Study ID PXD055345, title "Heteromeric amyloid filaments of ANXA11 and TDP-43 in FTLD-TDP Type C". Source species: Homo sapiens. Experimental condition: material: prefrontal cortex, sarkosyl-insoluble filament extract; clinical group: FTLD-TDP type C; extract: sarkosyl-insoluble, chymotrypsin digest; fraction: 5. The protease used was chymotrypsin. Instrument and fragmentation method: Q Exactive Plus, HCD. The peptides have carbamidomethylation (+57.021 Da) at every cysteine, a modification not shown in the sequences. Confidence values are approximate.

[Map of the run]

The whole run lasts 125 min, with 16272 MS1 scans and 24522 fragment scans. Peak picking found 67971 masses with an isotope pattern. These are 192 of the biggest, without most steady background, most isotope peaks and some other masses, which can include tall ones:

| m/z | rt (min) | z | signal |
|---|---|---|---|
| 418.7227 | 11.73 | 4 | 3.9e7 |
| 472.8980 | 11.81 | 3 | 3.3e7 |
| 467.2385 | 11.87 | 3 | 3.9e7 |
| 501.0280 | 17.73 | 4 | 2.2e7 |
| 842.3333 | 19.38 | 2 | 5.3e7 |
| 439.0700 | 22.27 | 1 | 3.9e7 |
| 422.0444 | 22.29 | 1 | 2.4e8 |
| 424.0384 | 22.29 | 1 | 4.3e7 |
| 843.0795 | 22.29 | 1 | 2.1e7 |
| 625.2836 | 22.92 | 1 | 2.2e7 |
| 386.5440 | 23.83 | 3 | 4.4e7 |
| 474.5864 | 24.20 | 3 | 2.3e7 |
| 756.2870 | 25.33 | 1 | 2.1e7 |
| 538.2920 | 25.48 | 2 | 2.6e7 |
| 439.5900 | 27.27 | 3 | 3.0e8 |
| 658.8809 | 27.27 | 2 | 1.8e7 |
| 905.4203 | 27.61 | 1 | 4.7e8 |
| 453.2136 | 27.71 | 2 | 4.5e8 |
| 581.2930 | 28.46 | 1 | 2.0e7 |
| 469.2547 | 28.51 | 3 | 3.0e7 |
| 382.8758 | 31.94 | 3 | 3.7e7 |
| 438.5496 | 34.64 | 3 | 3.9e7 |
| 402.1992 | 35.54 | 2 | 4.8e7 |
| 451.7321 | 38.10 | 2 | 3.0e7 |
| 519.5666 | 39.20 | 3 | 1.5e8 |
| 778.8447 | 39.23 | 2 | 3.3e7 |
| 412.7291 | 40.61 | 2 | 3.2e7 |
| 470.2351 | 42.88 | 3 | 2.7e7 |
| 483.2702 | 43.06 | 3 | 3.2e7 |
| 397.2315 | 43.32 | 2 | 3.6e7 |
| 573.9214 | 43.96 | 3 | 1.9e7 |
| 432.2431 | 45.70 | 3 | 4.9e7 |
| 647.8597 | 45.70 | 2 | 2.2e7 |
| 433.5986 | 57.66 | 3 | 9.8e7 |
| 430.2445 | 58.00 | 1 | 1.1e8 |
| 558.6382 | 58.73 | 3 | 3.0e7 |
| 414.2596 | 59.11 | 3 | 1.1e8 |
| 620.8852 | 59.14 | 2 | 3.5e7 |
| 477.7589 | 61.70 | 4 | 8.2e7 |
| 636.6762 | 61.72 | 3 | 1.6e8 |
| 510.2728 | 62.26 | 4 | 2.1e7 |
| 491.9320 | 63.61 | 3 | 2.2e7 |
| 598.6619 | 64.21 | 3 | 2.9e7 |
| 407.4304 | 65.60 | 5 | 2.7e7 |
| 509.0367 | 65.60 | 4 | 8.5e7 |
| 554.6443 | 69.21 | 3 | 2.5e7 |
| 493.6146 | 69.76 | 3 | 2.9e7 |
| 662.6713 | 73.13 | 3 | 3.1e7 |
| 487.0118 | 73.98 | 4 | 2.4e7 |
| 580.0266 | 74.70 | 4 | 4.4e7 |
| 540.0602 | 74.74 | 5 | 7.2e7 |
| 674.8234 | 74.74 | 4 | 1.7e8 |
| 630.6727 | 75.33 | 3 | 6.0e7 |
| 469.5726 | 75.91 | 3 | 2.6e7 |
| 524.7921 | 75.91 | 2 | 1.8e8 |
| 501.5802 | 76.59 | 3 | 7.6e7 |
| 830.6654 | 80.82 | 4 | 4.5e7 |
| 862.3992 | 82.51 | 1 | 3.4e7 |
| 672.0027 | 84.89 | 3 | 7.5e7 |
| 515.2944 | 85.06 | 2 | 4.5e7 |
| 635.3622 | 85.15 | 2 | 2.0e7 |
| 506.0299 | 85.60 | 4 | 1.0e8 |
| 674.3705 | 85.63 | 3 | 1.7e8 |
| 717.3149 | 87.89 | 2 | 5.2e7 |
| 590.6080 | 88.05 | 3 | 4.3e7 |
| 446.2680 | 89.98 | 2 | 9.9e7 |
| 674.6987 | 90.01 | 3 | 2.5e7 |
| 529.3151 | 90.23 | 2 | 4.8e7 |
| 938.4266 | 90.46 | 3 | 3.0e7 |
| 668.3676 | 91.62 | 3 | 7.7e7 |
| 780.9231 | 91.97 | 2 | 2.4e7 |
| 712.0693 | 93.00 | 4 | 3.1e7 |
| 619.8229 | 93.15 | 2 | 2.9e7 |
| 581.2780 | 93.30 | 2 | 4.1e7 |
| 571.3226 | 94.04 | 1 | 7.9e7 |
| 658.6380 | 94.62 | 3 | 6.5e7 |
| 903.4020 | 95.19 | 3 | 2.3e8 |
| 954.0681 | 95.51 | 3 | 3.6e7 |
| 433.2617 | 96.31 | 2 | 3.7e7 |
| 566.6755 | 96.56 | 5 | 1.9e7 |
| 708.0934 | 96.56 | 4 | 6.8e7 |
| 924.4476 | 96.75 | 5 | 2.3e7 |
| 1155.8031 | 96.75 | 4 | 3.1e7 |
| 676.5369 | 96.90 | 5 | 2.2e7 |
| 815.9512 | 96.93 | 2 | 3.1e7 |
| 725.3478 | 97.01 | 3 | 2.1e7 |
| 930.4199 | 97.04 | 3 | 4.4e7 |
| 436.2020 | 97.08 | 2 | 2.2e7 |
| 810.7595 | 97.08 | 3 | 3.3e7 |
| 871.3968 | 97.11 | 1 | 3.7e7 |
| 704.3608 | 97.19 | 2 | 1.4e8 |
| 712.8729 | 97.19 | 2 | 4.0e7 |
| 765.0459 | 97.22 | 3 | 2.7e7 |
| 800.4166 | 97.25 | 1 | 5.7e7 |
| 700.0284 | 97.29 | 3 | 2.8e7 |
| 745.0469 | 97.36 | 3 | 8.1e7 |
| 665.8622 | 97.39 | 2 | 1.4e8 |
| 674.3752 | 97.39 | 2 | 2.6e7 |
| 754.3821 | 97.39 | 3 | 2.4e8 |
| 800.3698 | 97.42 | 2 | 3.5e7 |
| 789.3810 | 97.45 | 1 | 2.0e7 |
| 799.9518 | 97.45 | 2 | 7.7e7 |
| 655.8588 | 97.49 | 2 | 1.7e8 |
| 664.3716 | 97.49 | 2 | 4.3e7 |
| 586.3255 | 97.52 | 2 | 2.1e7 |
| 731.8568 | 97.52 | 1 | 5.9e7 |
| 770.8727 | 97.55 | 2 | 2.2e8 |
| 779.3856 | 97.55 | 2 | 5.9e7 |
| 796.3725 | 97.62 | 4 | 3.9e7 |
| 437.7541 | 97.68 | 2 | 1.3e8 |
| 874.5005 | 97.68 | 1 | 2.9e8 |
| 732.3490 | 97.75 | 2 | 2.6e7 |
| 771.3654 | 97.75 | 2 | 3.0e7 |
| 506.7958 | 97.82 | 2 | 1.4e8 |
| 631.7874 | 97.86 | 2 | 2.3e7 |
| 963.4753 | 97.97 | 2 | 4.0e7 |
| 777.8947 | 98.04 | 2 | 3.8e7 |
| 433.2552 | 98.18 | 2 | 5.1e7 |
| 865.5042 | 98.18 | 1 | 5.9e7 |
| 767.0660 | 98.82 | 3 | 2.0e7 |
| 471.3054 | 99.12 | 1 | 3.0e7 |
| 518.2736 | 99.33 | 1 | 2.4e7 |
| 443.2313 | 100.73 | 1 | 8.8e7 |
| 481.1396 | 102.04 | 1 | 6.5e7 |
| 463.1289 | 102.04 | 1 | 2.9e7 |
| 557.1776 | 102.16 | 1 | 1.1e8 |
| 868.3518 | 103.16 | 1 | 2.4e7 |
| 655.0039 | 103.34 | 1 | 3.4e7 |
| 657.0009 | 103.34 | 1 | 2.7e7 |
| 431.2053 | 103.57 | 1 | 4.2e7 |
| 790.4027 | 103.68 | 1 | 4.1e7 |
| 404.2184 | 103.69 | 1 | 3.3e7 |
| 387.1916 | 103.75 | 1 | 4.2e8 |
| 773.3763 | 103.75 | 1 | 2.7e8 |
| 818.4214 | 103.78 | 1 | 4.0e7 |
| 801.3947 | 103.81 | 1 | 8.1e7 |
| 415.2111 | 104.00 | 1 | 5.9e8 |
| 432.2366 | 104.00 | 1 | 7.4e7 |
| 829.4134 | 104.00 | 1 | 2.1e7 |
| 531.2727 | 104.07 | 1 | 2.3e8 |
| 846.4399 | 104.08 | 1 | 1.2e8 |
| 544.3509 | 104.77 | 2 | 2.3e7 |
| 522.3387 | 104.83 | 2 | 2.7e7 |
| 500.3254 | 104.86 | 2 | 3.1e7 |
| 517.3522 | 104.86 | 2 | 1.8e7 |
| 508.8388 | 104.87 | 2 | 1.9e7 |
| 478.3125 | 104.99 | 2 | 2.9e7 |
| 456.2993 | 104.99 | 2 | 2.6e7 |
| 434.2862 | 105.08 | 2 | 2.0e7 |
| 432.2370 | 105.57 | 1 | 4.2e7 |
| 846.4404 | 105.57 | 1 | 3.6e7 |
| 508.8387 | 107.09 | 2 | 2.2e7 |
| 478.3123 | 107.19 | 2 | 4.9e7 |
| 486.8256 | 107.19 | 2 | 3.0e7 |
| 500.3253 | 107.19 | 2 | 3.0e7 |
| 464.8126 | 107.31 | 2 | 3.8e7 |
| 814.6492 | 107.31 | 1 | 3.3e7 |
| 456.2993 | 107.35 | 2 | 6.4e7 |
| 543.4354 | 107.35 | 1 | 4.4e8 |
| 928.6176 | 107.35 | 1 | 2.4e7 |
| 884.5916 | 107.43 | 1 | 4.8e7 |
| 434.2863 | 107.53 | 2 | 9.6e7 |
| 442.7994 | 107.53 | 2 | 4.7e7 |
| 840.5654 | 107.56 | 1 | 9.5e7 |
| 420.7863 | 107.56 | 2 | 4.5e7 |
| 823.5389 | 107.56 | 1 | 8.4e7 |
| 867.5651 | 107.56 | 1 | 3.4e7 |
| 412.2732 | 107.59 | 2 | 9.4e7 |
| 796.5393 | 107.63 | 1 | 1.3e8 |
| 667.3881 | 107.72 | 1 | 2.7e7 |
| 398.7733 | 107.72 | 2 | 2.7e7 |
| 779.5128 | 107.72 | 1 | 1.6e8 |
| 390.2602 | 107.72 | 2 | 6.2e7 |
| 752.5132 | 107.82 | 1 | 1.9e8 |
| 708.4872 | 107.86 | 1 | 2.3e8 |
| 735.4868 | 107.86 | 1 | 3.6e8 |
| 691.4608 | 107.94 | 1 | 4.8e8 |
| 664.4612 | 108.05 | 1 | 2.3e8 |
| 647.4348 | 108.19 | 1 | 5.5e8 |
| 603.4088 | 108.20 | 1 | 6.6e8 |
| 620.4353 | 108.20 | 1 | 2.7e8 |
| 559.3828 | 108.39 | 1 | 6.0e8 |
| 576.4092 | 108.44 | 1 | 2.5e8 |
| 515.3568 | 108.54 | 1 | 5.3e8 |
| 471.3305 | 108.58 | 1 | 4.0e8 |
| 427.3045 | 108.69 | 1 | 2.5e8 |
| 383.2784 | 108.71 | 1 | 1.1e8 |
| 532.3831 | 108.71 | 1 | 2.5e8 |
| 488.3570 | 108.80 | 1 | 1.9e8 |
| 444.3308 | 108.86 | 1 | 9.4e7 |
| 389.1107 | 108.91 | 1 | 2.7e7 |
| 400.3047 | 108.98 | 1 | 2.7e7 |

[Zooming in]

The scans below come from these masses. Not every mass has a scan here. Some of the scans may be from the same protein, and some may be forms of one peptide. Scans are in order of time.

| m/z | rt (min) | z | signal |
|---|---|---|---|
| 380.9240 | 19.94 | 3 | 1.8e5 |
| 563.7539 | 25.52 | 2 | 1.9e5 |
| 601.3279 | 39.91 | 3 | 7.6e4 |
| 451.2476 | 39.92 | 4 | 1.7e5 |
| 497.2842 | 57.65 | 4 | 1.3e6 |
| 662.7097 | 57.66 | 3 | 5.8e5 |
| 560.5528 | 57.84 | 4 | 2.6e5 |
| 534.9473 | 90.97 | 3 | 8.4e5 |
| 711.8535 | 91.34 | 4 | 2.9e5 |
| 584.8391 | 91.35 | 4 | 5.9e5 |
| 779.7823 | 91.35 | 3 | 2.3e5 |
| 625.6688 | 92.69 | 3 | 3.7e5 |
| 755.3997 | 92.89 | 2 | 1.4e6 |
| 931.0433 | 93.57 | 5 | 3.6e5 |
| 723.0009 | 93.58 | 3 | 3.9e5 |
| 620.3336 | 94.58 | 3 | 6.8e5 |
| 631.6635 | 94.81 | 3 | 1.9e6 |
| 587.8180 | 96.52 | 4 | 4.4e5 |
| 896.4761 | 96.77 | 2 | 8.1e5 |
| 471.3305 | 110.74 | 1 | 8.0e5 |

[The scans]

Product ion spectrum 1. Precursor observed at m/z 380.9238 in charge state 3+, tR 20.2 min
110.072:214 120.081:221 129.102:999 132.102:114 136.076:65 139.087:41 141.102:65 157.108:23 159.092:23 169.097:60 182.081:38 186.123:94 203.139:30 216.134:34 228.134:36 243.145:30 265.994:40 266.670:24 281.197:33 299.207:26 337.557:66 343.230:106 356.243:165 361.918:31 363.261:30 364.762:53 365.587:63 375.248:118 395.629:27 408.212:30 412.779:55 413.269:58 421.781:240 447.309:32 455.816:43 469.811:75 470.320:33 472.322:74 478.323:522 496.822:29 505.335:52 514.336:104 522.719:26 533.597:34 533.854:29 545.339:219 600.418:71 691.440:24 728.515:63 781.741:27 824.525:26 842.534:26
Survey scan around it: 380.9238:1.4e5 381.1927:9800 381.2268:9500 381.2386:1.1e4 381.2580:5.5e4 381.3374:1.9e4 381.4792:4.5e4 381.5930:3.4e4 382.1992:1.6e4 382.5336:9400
Sequence: GKINKKRIAL (prob. 0.99)
From: Large ribosomal subunit protein uL30 (RPL7, P18124)
Assigned peaks:
ion	m/z
y1	132.10
b3-H2O(2+)	141.10
b2-NH3	169.10
b2	186.12
y2	203.14
int(IN)	228.13
int(NK)	243.15
b3-H2O	281.20
b3	299.21
y6-NH3(2+)	356.24
y9(3+)	361.92
y6(2+)	364.76
precursor-NH3(3+)	375.25
b7(2+)	413.27
y7(2+)	421.78
b8(2+)	469.81
y4	472.32
y8(2+)	478.32
b9-NH3(2+)	496.82
b9(2+)	505.34
y9-NH3(2+)	533.85
y5	600.42
y6	728.52

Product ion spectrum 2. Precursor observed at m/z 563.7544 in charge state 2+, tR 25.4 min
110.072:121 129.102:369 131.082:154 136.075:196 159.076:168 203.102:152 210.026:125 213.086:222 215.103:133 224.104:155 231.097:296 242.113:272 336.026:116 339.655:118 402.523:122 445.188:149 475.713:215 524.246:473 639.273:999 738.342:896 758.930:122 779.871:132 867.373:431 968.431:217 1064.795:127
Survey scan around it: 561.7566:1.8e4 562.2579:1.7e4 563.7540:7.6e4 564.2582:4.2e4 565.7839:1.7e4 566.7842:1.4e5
Sequence: ASTEVDGERY (prob. 0.99)
From: Electrogenic aspartate/glutamate antiporter SLC25A12, mitochondrial (SLC25A12, O75746)
Assigned peaks:
ion	m/z
a2	131.08
imm. Y	136.08
b2	159.08
int(TE-CO)	203.10
int(TE-H2O)	213.09
int(VD)	215.10
int(TE)	231.10
b3-H2O	242.11
y8-H2O(2+)	475.71
y4	524.25
y5	639.27
y6	738.34
y8	968.43

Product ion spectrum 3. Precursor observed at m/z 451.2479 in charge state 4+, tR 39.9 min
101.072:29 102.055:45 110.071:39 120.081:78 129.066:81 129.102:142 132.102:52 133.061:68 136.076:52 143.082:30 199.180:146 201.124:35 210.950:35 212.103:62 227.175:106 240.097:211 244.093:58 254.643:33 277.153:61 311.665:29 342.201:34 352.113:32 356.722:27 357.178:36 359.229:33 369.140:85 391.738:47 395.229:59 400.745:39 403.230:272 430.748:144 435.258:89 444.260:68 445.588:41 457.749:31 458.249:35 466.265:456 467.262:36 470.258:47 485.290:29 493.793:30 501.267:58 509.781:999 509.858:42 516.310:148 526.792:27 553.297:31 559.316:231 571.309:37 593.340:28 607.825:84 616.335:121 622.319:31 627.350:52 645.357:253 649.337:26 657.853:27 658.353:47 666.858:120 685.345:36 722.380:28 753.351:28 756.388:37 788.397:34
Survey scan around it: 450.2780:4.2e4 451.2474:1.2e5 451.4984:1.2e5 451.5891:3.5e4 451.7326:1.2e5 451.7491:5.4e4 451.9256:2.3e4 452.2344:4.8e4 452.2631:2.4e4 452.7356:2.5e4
Sequence: ILDQTNVSAAAQRRKM (prob. 0.99)
From: Heterogeneous nuclear ribonucleoprotein U (HNRNPU, Q00839)
Assigned peaks:
ion	m/z
imm. Q	101.07
int(AA)	143.08
a2	199.18
b2	227.18
int(DQ)	244.09
b3	342.20
int(LDQ)	357.18
y6(2+)	395.23
y7(2+)	430.75
y8-NH3(2+)	457.75
y8-NH3(2+) M+1	458.25
y8(2+)	466.27
b4	470.26
y9-NH3(2+)	501.27
y9(2+)	509.78
b5-H2O	553.30
y10(2+)	559.32
b5	571.31
y11-NH3(2+)	607.83
y11(2+)	616.34
y12-H2O(2+)	657.85
y12-NH3(2+)	658.35
y12(2+)	666.86
b6	685.35
y13-NH3(2+)	722.38
y14(2+)	788.40

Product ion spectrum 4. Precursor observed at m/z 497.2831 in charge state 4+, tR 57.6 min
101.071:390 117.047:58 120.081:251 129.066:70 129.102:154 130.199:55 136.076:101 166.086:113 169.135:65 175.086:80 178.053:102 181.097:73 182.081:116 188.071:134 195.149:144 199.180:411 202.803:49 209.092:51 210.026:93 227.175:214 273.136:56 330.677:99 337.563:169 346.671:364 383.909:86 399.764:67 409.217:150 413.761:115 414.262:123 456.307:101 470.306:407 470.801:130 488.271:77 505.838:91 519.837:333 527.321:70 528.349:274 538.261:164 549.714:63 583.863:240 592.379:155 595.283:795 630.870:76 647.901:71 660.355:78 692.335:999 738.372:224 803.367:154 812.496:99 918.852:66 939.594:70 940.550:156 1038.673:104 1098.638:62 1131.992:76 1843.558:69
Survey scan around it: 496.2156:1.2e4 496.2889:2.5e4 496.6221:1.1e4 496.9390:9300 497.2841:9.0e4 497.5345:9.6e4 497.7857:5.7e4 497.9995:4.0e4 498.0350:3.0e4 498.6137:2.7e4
Sequence: LLEKSRVIVQQPGERSF (prob. 0.99)
From: Unconventional myosin-Id (MYO1D, O94832)
Assigned peaks:
ion	m/z
imm. Q	101.07
imm. F	120.08
y1	166.09
a2	199.18
b2	227.18
y6(2+)	346.67
y3	409.22
b7(2+)	413.76
b7(2+) M+1	414.26
b8(2+)	470.31
b9(2+)	519.84
y4	538.26
b10(2+)	583.86
y5	595.28
b11(2+)	647.90
y6	692.34
y7-NH3	803.37
b8	939.59
b9	1038.67

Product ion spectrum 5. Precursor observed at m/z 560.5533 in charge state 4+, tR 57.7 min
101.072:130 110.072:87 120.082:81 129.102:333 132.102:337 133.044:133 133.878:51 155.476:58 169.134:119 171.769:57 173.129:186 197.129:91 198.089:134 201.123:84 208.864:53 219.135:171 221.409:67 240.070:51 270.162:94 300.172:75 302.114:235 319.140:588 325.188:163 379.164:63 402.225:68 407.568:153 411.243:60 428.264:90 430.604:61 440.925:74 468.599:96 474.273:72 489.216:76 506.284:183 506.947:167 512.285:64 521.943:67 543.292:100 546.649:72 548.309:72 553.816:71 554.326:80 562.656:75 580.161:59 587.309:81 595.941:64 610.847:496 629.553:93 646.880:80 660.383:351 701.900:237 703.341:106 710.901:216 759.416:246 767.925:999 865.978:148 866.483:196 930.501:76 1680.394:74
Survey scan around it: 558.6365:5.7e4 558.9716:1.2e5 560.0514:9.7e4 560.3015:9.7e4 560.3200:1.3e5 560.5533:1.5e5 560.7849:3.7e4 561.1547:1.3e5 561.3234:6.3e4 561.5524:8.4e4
Sequence: KSEKRHLQVNVTNPVQCSL via the M+2 peak (prob. 0.99)
From: Unconventional myosin-Id (MYO1D, O94832)
Assigned peaks:
ion	m/z
imm. Q	101.07
imm. H	110.07
y1	132.10
imm. C(cam)	133.04
int(PV-CO)	169.13
int(PV)	197.13
y2-H2O	201.12
y2	219.14
int(PVQ)	325.19
y3	379.16
b10(3+)	407.57
b12(3+)	474.27
y4-H2O	489.22
b13(3+)	512.29
b9(2+)	553.82
b10(2+)	610.85
b11(2+)	660.38
b12-H2O(2+)	701.90
y6	703.34
b12(2+)	710.90
b13-NH3(2+)	759.42
b13(2+)	767.93
b15(2+)	865.98
b15(2+) M+1	866.48

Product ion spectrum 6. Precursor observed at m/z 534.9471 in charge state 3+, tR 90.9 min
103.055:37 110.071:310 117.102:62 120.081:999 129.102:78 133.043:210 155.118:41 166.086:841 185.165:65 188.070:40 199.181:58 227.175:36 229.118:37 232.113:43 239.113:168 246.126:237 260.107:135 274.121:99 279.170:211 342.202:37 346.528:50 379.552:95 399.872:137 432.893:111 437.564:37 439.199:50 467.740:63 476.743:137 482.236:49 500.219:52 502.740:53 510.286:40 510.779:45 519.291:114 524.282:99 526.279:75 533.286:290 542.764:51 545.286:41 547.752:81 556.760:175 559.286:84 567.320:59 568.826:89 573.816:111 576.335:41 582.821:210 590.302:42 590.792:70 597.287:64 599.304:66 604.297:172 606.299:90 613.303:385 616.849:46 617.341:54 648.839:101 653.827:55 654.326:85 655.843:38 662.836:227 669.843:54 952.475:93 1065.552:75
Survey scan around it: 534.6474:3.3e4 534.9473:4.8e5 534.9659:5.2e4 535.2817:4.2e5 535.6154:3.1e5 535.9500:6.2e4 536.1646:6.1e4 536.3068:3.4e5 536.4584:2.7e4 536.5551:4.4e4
Sequence: HTKDNKDLIVCLF (prob. 0.99)
From: Unconventional myosin-Id (MYO1D, O94832)
Assigned peaks:
ion	m/z
imm. H	110.07
imm. F	120.08
imm. C(cam)	133.04
y1	166.09
int(LI-CO)	199.18
int(LI)	227.18
int(DL)	229.12
int(VC-CO)	232.11
b2	239.11
int(CL-CO)	246.13
int(VC)	260.11
int(CL)	274.12
y2	279.17
int(DLI)	342.20
y3	439.20
b8-H2O(2+)	467.74
b8(2+)	476.74
b4	482.24
b9-H2O(2+)	524.28
b9(2+)	533.29
b10-H2O(2+)	573.82
b10(2+)	582.82
b11-H2O(2+)	653.83
b11-NH3(2+)	654.33
b11(2+)	662.84
b8	952.48

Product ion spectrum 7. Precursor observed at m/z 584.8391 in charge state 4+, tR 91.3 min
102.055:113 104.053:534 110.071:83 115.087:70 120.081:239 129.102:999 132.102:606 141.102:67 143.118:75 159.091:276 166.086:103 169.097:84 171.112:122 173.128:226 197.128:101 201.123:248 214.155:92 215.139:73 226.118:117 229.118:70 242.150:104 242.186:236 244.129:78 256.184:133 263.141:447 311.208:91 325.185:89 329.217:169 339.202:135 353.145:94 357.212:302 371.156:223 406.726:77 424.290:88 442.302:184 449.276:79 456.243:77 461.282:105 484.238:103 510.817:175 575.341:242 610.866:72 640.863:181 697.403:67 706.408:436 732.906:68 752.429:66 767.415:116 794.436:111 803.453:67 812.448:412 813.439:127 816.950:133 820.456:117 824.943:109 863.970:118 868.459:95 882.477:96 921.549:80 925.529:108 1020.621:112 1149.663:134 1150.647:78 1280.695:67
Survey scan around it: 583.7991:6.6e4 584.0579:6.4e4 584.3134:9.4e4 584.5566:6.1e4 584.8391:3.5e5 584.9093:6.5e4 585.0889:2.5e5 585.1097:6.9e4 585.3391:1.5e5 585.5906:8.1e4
Sequence: IKSIPASDLPQVRAKVAAVEML (prob. 0.90)
From: Unconventional myosin-Id (MYO1D, O94832)
Assigned peaks:
ion	m/z
imm. E	102.06
imm. M	104.05
y1	132.10
int(VAA)	242.15
b2	242.19
y2	263.14
b3-H2O	311.21
int(PQV)	325.19
b3	329.22
int(LPQ)	339.20
int(PASD)	371.16
b8(2+)	406.73
b4-H2O	424.29
b4	442.30
int(PASDL)	484.24
y13-H2O(2+)	697.40
y13(2+)	706.41
b8-H2O	794.44
b8	812.45
y15(2+)	820.46
y16(2+)	863.97
b9	925.53
b11	1150.65

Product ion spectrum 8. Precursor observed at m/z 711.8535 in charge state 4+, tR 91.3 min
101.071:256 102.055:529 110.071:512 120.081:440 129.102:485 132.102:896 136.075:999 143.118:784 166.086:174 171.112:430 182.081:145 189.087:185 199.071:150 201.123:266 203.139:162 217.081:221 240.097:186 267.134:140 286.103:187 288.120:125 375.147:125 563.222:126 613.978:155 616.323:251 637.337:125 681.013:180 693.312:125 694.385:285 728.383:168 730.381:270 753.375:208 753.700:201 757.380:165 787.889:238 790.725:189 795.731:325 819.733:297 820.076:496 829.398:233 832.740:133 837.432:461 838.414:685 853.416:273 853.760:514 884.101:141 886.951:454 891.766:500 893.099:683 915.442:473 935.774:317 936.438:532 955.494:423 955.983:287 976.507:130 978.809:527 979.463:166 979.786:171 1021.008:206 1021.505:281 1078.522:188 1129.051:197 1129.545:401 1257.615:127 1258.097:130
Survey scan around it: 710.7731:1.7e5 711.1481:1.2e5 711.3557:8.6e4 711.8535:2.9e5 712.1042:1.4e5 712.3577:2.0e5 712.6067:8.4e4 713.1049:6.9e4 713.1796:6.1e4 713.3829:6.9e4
Sequence: VADTSLTDMHVVDVELSGPRGPTGRSF via the M+1 peak (prob. 0.99)
From: Aspartate dehydrogenase domain-containing protein (ASPDH, A6ND91)
Assigned peaks:
ion	m/z
imm. E	102.06
imm. H	110.07
imm. F	120.08
a2	143.12
y1	166.09
b2	171.11
int(ADTS)	375.15
y12(2+)	616.32
y18(3+)	637.34
y19(3+)	681.01
y14(2+)	730.38
y15(2+)	787.89
y22(3+)	790.73
y23(3+)	819.73
y16(2+)	837.43
y24(3+)	853.42
y17(2+)	886.95
y25(3+)	891.77
y26(3+)	915.44
y18(2+)	955.49
y19(2+)	1021.01
y19(2+) M+1	1021.51
y20(2+)	1078.52
y21(2+)	1129.05
y21(2+) M+1	1129.55

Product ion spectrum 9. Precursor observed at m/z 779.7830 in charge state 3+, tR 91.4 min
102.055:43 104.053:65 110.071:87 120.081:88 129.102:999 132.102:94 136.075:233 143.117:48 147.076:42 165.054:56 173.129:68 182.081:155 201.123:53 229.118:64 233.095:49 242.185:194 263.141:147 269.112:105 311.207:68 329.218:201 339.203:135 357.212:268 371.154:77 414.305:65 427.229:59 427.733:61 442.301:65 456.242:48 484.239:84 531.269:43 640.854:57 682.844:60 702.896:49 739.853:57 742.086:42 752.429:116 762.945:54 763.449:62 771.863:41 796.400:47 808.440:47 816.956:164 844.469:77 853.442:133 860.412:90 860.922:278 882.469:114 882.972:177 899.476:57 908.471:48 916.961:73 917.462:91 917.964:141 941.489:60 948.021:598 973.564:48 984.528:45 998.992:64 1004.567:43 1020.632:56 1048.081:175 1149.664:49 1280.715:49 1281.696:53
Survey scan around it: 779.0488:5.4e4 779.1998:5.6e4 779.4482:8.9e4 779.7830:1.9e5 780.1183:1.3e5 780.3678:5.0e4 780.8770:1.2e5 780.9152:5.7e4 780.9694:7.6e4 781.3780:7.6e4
Sequence: IKSIPASDLPQVRAKVAAVEML via the M+1 peak (prob. 0.90)
From: Unconventional myosin-Id (MYO1D, O94832)
Assigned peaks:
ion	m/z
imm. E	102.06
imm. M	104.05
y1	132.10
b2	242.19
y2	263.14
b3-H2O	311.21
b3	329.22
int(LPQ)	339.20
int(PASD)	371.15
a4	414.31
b4	442.30
int(PASDL)	484.24
y14(2+)	762.95
y14(2+) M+1	763.45
y18(2+)	948.02
y19(2+)	1004.57
y20(2+)	1048.08

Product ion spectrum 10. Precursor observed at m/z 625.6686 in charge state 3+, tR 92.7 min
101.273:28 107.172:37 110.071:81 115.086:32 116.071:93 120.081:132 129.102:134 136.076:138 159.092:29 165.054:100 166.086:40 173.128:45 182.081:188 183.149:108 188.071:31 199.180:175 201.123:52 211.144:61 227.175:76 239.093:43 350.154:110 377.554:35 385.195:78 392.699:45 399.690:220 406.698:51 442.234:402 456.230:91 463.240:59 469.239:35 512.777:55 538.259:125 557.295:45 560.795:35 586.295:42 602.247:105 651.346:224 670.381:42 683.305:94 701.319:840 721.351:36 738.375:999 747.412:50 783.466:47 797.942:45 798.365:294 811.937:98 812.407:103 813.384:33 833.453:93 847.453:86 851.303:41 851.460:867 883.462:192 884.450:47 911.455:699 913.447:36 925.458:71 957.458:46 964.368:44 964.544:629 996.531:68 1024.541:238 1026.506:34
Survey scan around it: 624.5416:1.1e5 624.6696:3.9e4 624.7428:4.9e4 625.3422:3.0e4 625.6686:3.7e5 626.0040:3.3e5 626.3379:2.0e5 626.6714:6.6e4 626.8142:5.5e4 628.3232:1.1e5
Sequence: VSGRDADPILISLREAY (prob. 0.99)
From: Coronin-1B (CORO1B, Q9BR76)
Assigned peaks:
ion	m/z
imm. Y	136.08
int(IS-CO)	173.13
y1	182.08
int(PI-CO)	183.15
int(IL-CO)	199.18
int(IS)	201.12
int(PI)	211.14
int(IL)	227.18
b8(2+)	399.69
b9(2+)	456.23
b10(2+)	512.78
y4	538.26
b11-NH3(2+)	560.80
b6	586.30
y5	651.35
b7-H2O	683.31
b7	701.32
y6-NH3	721.35
y6	738.38
b8	798.37
b15(2+)	811.94
y7-H2O	833.45
b16(2+)	847.45
y7	851.46
a9	883.46
b9	911.46
y8	964.54
b10	1024.54

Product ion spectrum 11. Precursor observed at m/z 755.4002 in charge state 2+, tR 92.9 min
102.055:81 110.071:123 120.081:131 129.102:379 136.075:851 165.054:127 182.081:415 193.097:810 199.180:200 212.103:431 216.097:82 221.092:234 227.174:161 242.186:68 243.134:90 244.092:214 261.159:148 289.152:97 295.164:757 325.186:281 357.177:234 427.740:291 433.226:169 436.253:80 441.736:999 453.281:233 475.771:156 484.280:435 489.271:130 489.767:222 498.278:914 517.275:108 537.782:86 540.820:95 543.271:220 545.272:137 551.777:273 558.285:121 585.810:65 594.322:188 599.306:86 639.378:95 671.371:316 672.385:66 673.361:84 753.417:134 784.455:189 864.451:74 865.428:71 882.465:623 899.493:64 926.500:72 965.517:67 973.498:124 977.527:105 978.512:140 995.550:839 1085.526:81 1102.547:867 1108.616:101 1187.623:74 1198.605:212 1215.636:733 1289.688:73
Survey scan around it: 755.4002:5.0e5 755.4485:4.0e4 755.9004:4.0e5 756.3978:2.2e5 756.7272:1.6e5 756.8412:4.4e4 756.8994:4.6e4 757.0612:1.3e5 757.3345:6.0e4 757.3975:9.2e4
Sequence: GYPNLKSVNELIY (prob. 0.99)
From: Large ribosomal subunit protein uL30 (RPL7, P18124)
Assigned peaks:
ion	m/z
imm. E	102.06
imm. Y	136.08
y1	182.08
a2	193.10
b2	221.09
y2	295.16
int(PNL)	325.19
int(NEL)	357.18
int(PNLK)	453.28
a5	517.28
b10-NH3(2+)	543.27
b5	545.27
b10(2+)	551.78
b11-H2O(2+)	599.31
int(PNLKSV)	639.38
b6	673.36
y8	965.52
b9	973.50
b10-NH3	1085.53
b10	1102.55
b11-NH3	1198.61
b11	1215.64
y11	1289.69

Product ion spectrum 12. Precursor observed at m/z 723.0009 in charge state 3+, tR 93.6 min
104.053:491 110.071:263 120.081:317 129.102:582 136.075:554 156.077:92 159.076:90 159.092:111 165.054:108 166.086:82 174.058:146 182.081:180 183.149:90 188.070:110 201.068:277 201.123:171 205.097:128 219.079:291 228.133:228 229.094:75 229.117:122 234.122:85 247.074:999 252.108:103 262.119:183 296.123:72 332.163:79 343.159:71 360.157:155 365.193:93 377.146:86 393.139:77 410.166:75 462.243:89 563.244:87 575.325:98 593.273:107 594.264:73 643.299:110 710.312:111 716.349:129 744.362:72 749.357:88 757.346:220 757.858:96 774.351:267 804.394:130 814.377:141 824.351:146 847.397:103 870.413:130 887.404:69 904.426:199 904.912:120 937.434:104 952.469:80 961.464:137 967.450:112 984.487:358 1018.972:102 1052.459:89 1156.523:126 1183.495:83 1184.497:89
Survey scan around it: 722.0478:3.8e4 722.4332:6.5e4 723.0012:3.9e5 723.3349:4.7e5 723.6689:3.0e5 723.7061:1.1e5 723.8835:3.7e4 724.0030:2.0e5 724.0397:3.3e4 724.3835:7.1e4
Sequence: MDINFDFKGDPIGGHINNY (prob. 0.99)
From: Unconventional myosin-Id (MYO1D, O94832)
Assigned peaks:
ion	m/z
imm. M	104.05
imm. H	110.07
imm. F	120.08
imm. Y	136.08
y1	182.08
int(DI-CO)	201.12
a2	219.08
int(IN)	228.13
int(NN)	229.09
int(DI)	229.12
int(NF-CO)	234.12
b2	247.07
int(GGH)	252.11
int(NF)	262.12
y2	296.12
a3	332.16
int(DIN)	343.16
b3	360.16
int(HIN)	365.19
int(NFD)	377.15
y3-NH3	393.14
y3	410.17
int(PIGGH)	462.24
int(PIGGHI)	575.33
y13(2+)	716.35
y7	774.35
y15(2+)	847.40
y8-NH3	870.41
y16(2+)	904.43
y9-NH3	967.45
y9	984.49
y11	1156.52
b10	1183.50
b10 M+1	1184.50

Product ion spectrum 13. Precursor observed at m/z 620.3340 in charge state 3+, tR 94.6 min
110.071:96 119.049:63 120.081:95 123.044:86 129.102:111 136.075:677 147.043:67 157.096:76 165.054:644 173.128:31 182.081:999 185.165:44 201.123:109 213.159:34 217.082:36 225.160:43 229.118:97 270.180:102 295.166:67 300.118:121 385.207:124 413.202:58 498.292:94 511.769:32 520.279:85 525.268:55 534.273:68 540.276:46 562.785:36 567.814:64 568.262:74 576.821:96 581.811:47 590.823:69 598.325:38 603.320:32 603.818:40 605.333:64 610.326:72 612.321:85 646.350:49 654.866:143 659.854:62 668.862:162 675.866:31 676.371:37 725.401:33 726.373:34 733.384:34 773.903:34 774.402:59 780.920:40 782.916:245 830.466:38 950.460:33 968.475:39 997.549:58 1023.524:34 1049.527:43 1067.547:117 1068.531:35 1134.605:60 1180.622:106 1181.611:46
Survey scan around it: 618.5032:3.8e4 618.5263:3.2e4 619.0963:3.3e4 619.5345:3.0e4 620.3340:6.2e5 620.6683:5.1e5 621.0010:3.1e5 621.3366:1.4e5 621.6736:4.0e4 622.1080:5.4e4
Sequence: DTTIHGKNTVIGVLDIY (prob. 0.99)
From: Unconventional myosin-Id (MYO1D, O94832)
Assigned peaks:
ion	m/z
imm. H	110.07
int(GV-CO)	129.10
imm. Y	136.08
int(GV)	157.10
int(TV-CO)	173.13
y1	182.08
int(VI-CO)	185.17
int(TV)	201.12
int(VI)	213.16
b2	217.08
int(LD)	229.12
int(VIG)	270.18
y2	295.17
b3-H2O	300.12
int(GVLD)	385.21
b4-H2O	413.20
b10-H2O(2+)	525.27
b10(2+)	534.27
a5	540.28
b5	568.26
b11-H2O(2+)	581.81
b11(2+)	590.82
b12-H2O(2+)	610.33
b13-H2O(2+)	659.85
b13(2+)	668.86
b14(2+)	725.40
b15-H2O(2+)	773.90
b15-NH3(2+)	774.40
b15(2+)	782.92
b16-H2O(2+)	830.47
b9-H2O	950.46
b9	968.48
b10-H2O	1049.53
b10	1067.55
b11	1180.62

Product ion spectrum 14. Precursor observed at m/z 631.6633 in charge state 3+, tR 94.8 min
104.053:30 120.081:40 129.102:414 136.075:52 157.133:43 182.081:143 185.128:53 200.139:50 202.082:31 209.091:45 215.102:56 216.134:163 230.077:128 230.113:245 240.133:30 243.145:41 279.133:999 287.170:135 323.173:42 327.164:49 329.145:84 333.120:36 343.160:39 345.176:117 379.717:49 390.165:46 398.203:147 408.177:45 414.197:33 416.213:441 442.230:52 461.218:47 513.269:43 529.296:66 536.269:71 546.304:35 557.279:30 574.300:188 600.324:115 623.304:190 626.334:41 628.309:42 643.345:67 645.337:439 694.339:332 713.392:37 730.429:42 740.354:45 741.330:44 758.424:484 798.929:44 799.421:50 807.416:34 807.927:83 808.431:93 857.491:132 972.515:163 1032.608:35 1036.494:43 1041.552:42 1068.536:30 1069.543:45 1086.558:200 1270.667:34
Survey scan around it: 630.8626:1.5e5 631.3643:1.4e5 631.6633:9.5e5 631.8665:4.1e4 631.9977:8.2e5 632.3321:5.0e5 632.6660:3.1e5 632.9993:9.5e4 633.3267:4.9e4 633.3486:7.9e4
Sequence: KNSMIALVDNLASKEPY (prob. 0.99)
From: Unconventional myosin-Id (MYO1D, O94832)
Assigned peaks:
ion	m/z
imm. M	104.05
imm. Y	136.08
int(IA-CO)	157.13
y1	182.08
int(IA)	185.13
int(NS)	202.08
int(VD)	215.10
int(SK)	216.13
int(DN)	230.08
b2	243.15
y2	279.13
int(ASK)	287.17
b6(2+)	323.17
int(SKE-H2O)	327.16
int(VDN)	329.15
int(NSM)	333.12
int(DNL)	343.16
int(SKE)	345.18
b7(2+)	379.72
y3-H2O	390.17
y3	408.18
int(DNLA)	414.20
int(ASKE)	416.21
int(LVDN)	442.23
b4	461.22
y4	536.27
a5	546.30
b5-NH3	557.28
b5	574.30
b11(2+)	600.32
y5	623.30
b6-NH3	628.31
b6	645.34
y6	694.34
a7	730.43
b7	758.42
b15-H2O(2+)	798.93
b15-NH3(2+)	799.42
y7	807.42
b15(2+)	807.93
b15(2+) M+1	808.43
b8	857.49
b9	972.52
y9	1036.49
b10	1086.56

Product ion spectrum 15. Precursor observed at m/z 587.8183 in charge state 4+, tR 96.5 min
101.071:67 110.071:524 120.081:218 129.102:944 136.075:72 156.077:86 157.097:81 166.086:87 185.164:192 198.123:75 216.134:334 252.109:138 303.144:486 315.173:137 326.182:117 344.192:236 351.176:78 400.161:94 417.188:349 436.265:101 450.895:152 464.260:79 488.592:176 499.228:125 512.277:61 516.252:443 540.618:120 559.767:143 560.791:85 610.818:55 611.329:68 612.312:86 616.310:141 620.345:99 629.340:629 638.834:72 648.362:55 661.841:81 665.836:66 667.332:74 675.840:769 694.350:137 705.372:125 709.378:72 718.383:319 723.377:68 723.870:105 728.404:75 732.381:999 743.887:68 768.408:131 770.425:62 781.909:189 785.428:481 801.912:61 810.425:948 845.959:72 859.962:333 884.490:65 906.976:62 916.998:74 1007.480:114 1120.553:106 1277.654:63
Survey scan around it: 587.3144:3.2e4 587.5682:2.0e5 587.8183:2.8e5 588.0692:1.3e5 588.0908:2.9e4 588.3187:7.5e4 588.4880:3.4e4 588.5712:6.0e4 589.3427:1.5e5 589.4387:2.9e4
Sequence: SKQPTHESRIGELVGVLVNHF via the M+1 peak (prob. 0.98)
From: Unconventional myosin-Id (MYO1D, O94832)
Assigned peaks:
ion	m/z
imm. Q	101.07
imm. H	110.07
imm. F	120.08
int(VG-CO)	129.10
int(VG)	157.10
y1	166.09
b2-H2O	198.12
b2	216.13
int(NH)	252.11
y2	303.14
y5(2+)	315.17
b3-H2O	326.18
b3	344.19
b9(3+)	351.18
y3-NH3	400.16
y3	417.19
b12(3+)	450.90
int(LVNH)	464.26
b13(3+)	488.59
y4-NH3	499.23
y4	516.25
b15(3+)	540.62
y5-NH3	612.31
y5	629.34
b12-NH3(2+)	667.33
b12(2+)	675.84
b13-H2O(2+)	723.38
b13-NH3(2+)	723.87
y6	728.40
b13(2+)	732.38
y7-NH3	768.41
y14(2+)	770.43
b14(2+)	781.91
y7	785.43
b15-NH3(2+)	801.91
b15(2+)	810.43
b16(2+)	859.96
y8	884.49

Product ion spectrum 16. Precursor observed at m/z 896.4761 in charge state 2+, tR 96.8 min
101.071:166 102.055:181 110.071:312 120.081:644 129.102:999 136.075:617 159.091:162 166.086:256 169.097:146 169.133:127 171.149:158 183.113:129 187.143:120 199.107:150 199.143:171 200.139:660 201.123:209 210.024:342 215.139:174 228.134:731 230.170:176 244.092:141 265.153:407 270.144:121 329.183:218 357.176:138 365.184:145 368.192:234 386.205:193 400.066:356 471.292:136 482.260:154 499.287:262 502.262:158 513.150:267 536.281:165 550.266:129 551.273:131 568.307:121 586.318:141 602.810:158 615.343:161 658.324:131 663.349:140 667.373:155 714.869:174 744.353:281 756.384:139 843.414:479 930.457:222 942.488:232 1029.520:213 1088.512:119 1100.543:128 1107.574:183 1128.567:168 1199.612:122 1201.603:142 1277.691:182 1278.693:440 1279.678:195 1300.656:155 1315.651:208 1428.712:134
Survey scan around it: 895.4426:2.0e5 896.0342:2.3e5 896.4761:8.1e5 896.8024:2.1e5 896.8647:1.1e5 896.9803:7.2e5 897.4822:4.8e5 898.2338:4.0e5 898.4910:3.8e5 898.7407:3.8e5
Sequence: NLTGLSVSN(deam)GKDQLVVF (prob. 0.75) or NLTGLSVSNGKDQ(deam)LVVF (prob. 0.05)
From: Unconventional myosin-Id (MYO1D, O94832)
Assigned peaks, taking the likeliest candidate:
ion	m/z
imm. Q	101.07
imm. F	120.08
y1	166.09
a2	200.14
b2	228.13
y2	265.15
b3	329.18
int(DQL)	357.18
b4-H2O	368.19
b4	386.21
a5	471.29
b5-NH3	482.26
b5	499.29
y9-NH3(2+)	502.26
b6-H2O	568.31
b6	586.32
b13(2+)	658.32
b7-H2O	667.37
b14(2+)	714.87
y10	1107.57
b13	1315.65
b14	1428.71

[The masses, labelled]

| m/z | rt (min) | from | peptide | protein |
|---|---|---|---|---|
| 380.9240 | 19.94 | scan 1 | GKINKKRIAL | RPL7 |
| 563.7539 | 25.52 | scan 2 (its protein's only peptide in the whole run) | ASTEVDGERY | SLC25A12 (rests on one peptide) |
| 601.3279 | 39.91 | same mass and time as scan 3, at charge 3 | ILDQTNVSAAAQRRKM | HNRNPU |
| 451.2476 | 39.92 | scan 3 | ILDQTNVSAAAQRRKM | HNRNPU |
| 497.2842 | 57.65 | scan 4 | LLEKSRVIVQQPGERSF | MYO1D |
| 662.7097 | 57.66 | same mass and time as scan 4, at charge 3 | LLEKSRVIVQQPGERSF | MYO1D |
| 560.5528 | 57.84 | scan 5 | KSEKRHLQVNVTNPVQCSL via the M+2 peak | MYO1D |
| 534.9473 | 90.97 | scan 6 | HTKDNKDLIVCLF | MYO1D |
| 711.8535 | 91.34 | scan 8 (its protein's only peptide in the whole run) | VADTSLTDMHVVDVELSGPRGPTGRSF via the M+1 peak | ASPDH (rests on one peptide) |
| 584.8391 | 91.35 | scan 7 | IKSIPASDLPQVRAKVAAVEML | MYO1D |
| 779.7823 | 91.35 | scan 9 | IKSIPASDLPQVRAKVAAVEML via the M+1 peak | MYO1D |
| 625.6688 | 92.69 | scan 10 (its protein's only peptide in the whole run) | VSGRDADPILISLREAY | CORO1B (rests on one peptide) |
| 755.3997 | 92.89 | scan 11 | GYPNLKSVNELIY | RPL7 |
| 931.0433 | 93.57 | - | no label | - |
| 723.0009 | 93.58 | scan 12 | MDINFDFKGDPIGGHINNY | MYO1D |
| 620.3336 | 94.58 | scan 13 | DTTIHGKNTVIGVLDIY | MYO1D |
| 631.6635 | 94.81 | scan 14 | KNSMIALVDNLASKEPY | MYO1D |
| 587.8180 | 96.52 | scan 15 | SKQPTHESRIGELVGVLVNHF via the M+1 peak | MYO1D |
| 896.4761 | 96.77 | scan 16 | NLTGLSVSN(deam)GKDQLVVF (site uncertain) | MYO1D |
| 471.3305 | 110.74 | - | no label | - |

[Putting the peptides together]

- Scans 1 and 11: 2 peptides of Large ribosomal subunit protein uL30 (RPL7, P18124). These scans cover residues 143-155 and 160-169 of its 248 residues.
- Scans 4, 5, 6, 7, 9, 12, 13, 14, 15 and 16: 9 peptides of Unconventional myosin-Id (MYO1D, O94832). These scans cover residues 166-201, 369-385, 569-585, 789-810 and 903-972 of its 1006 residues.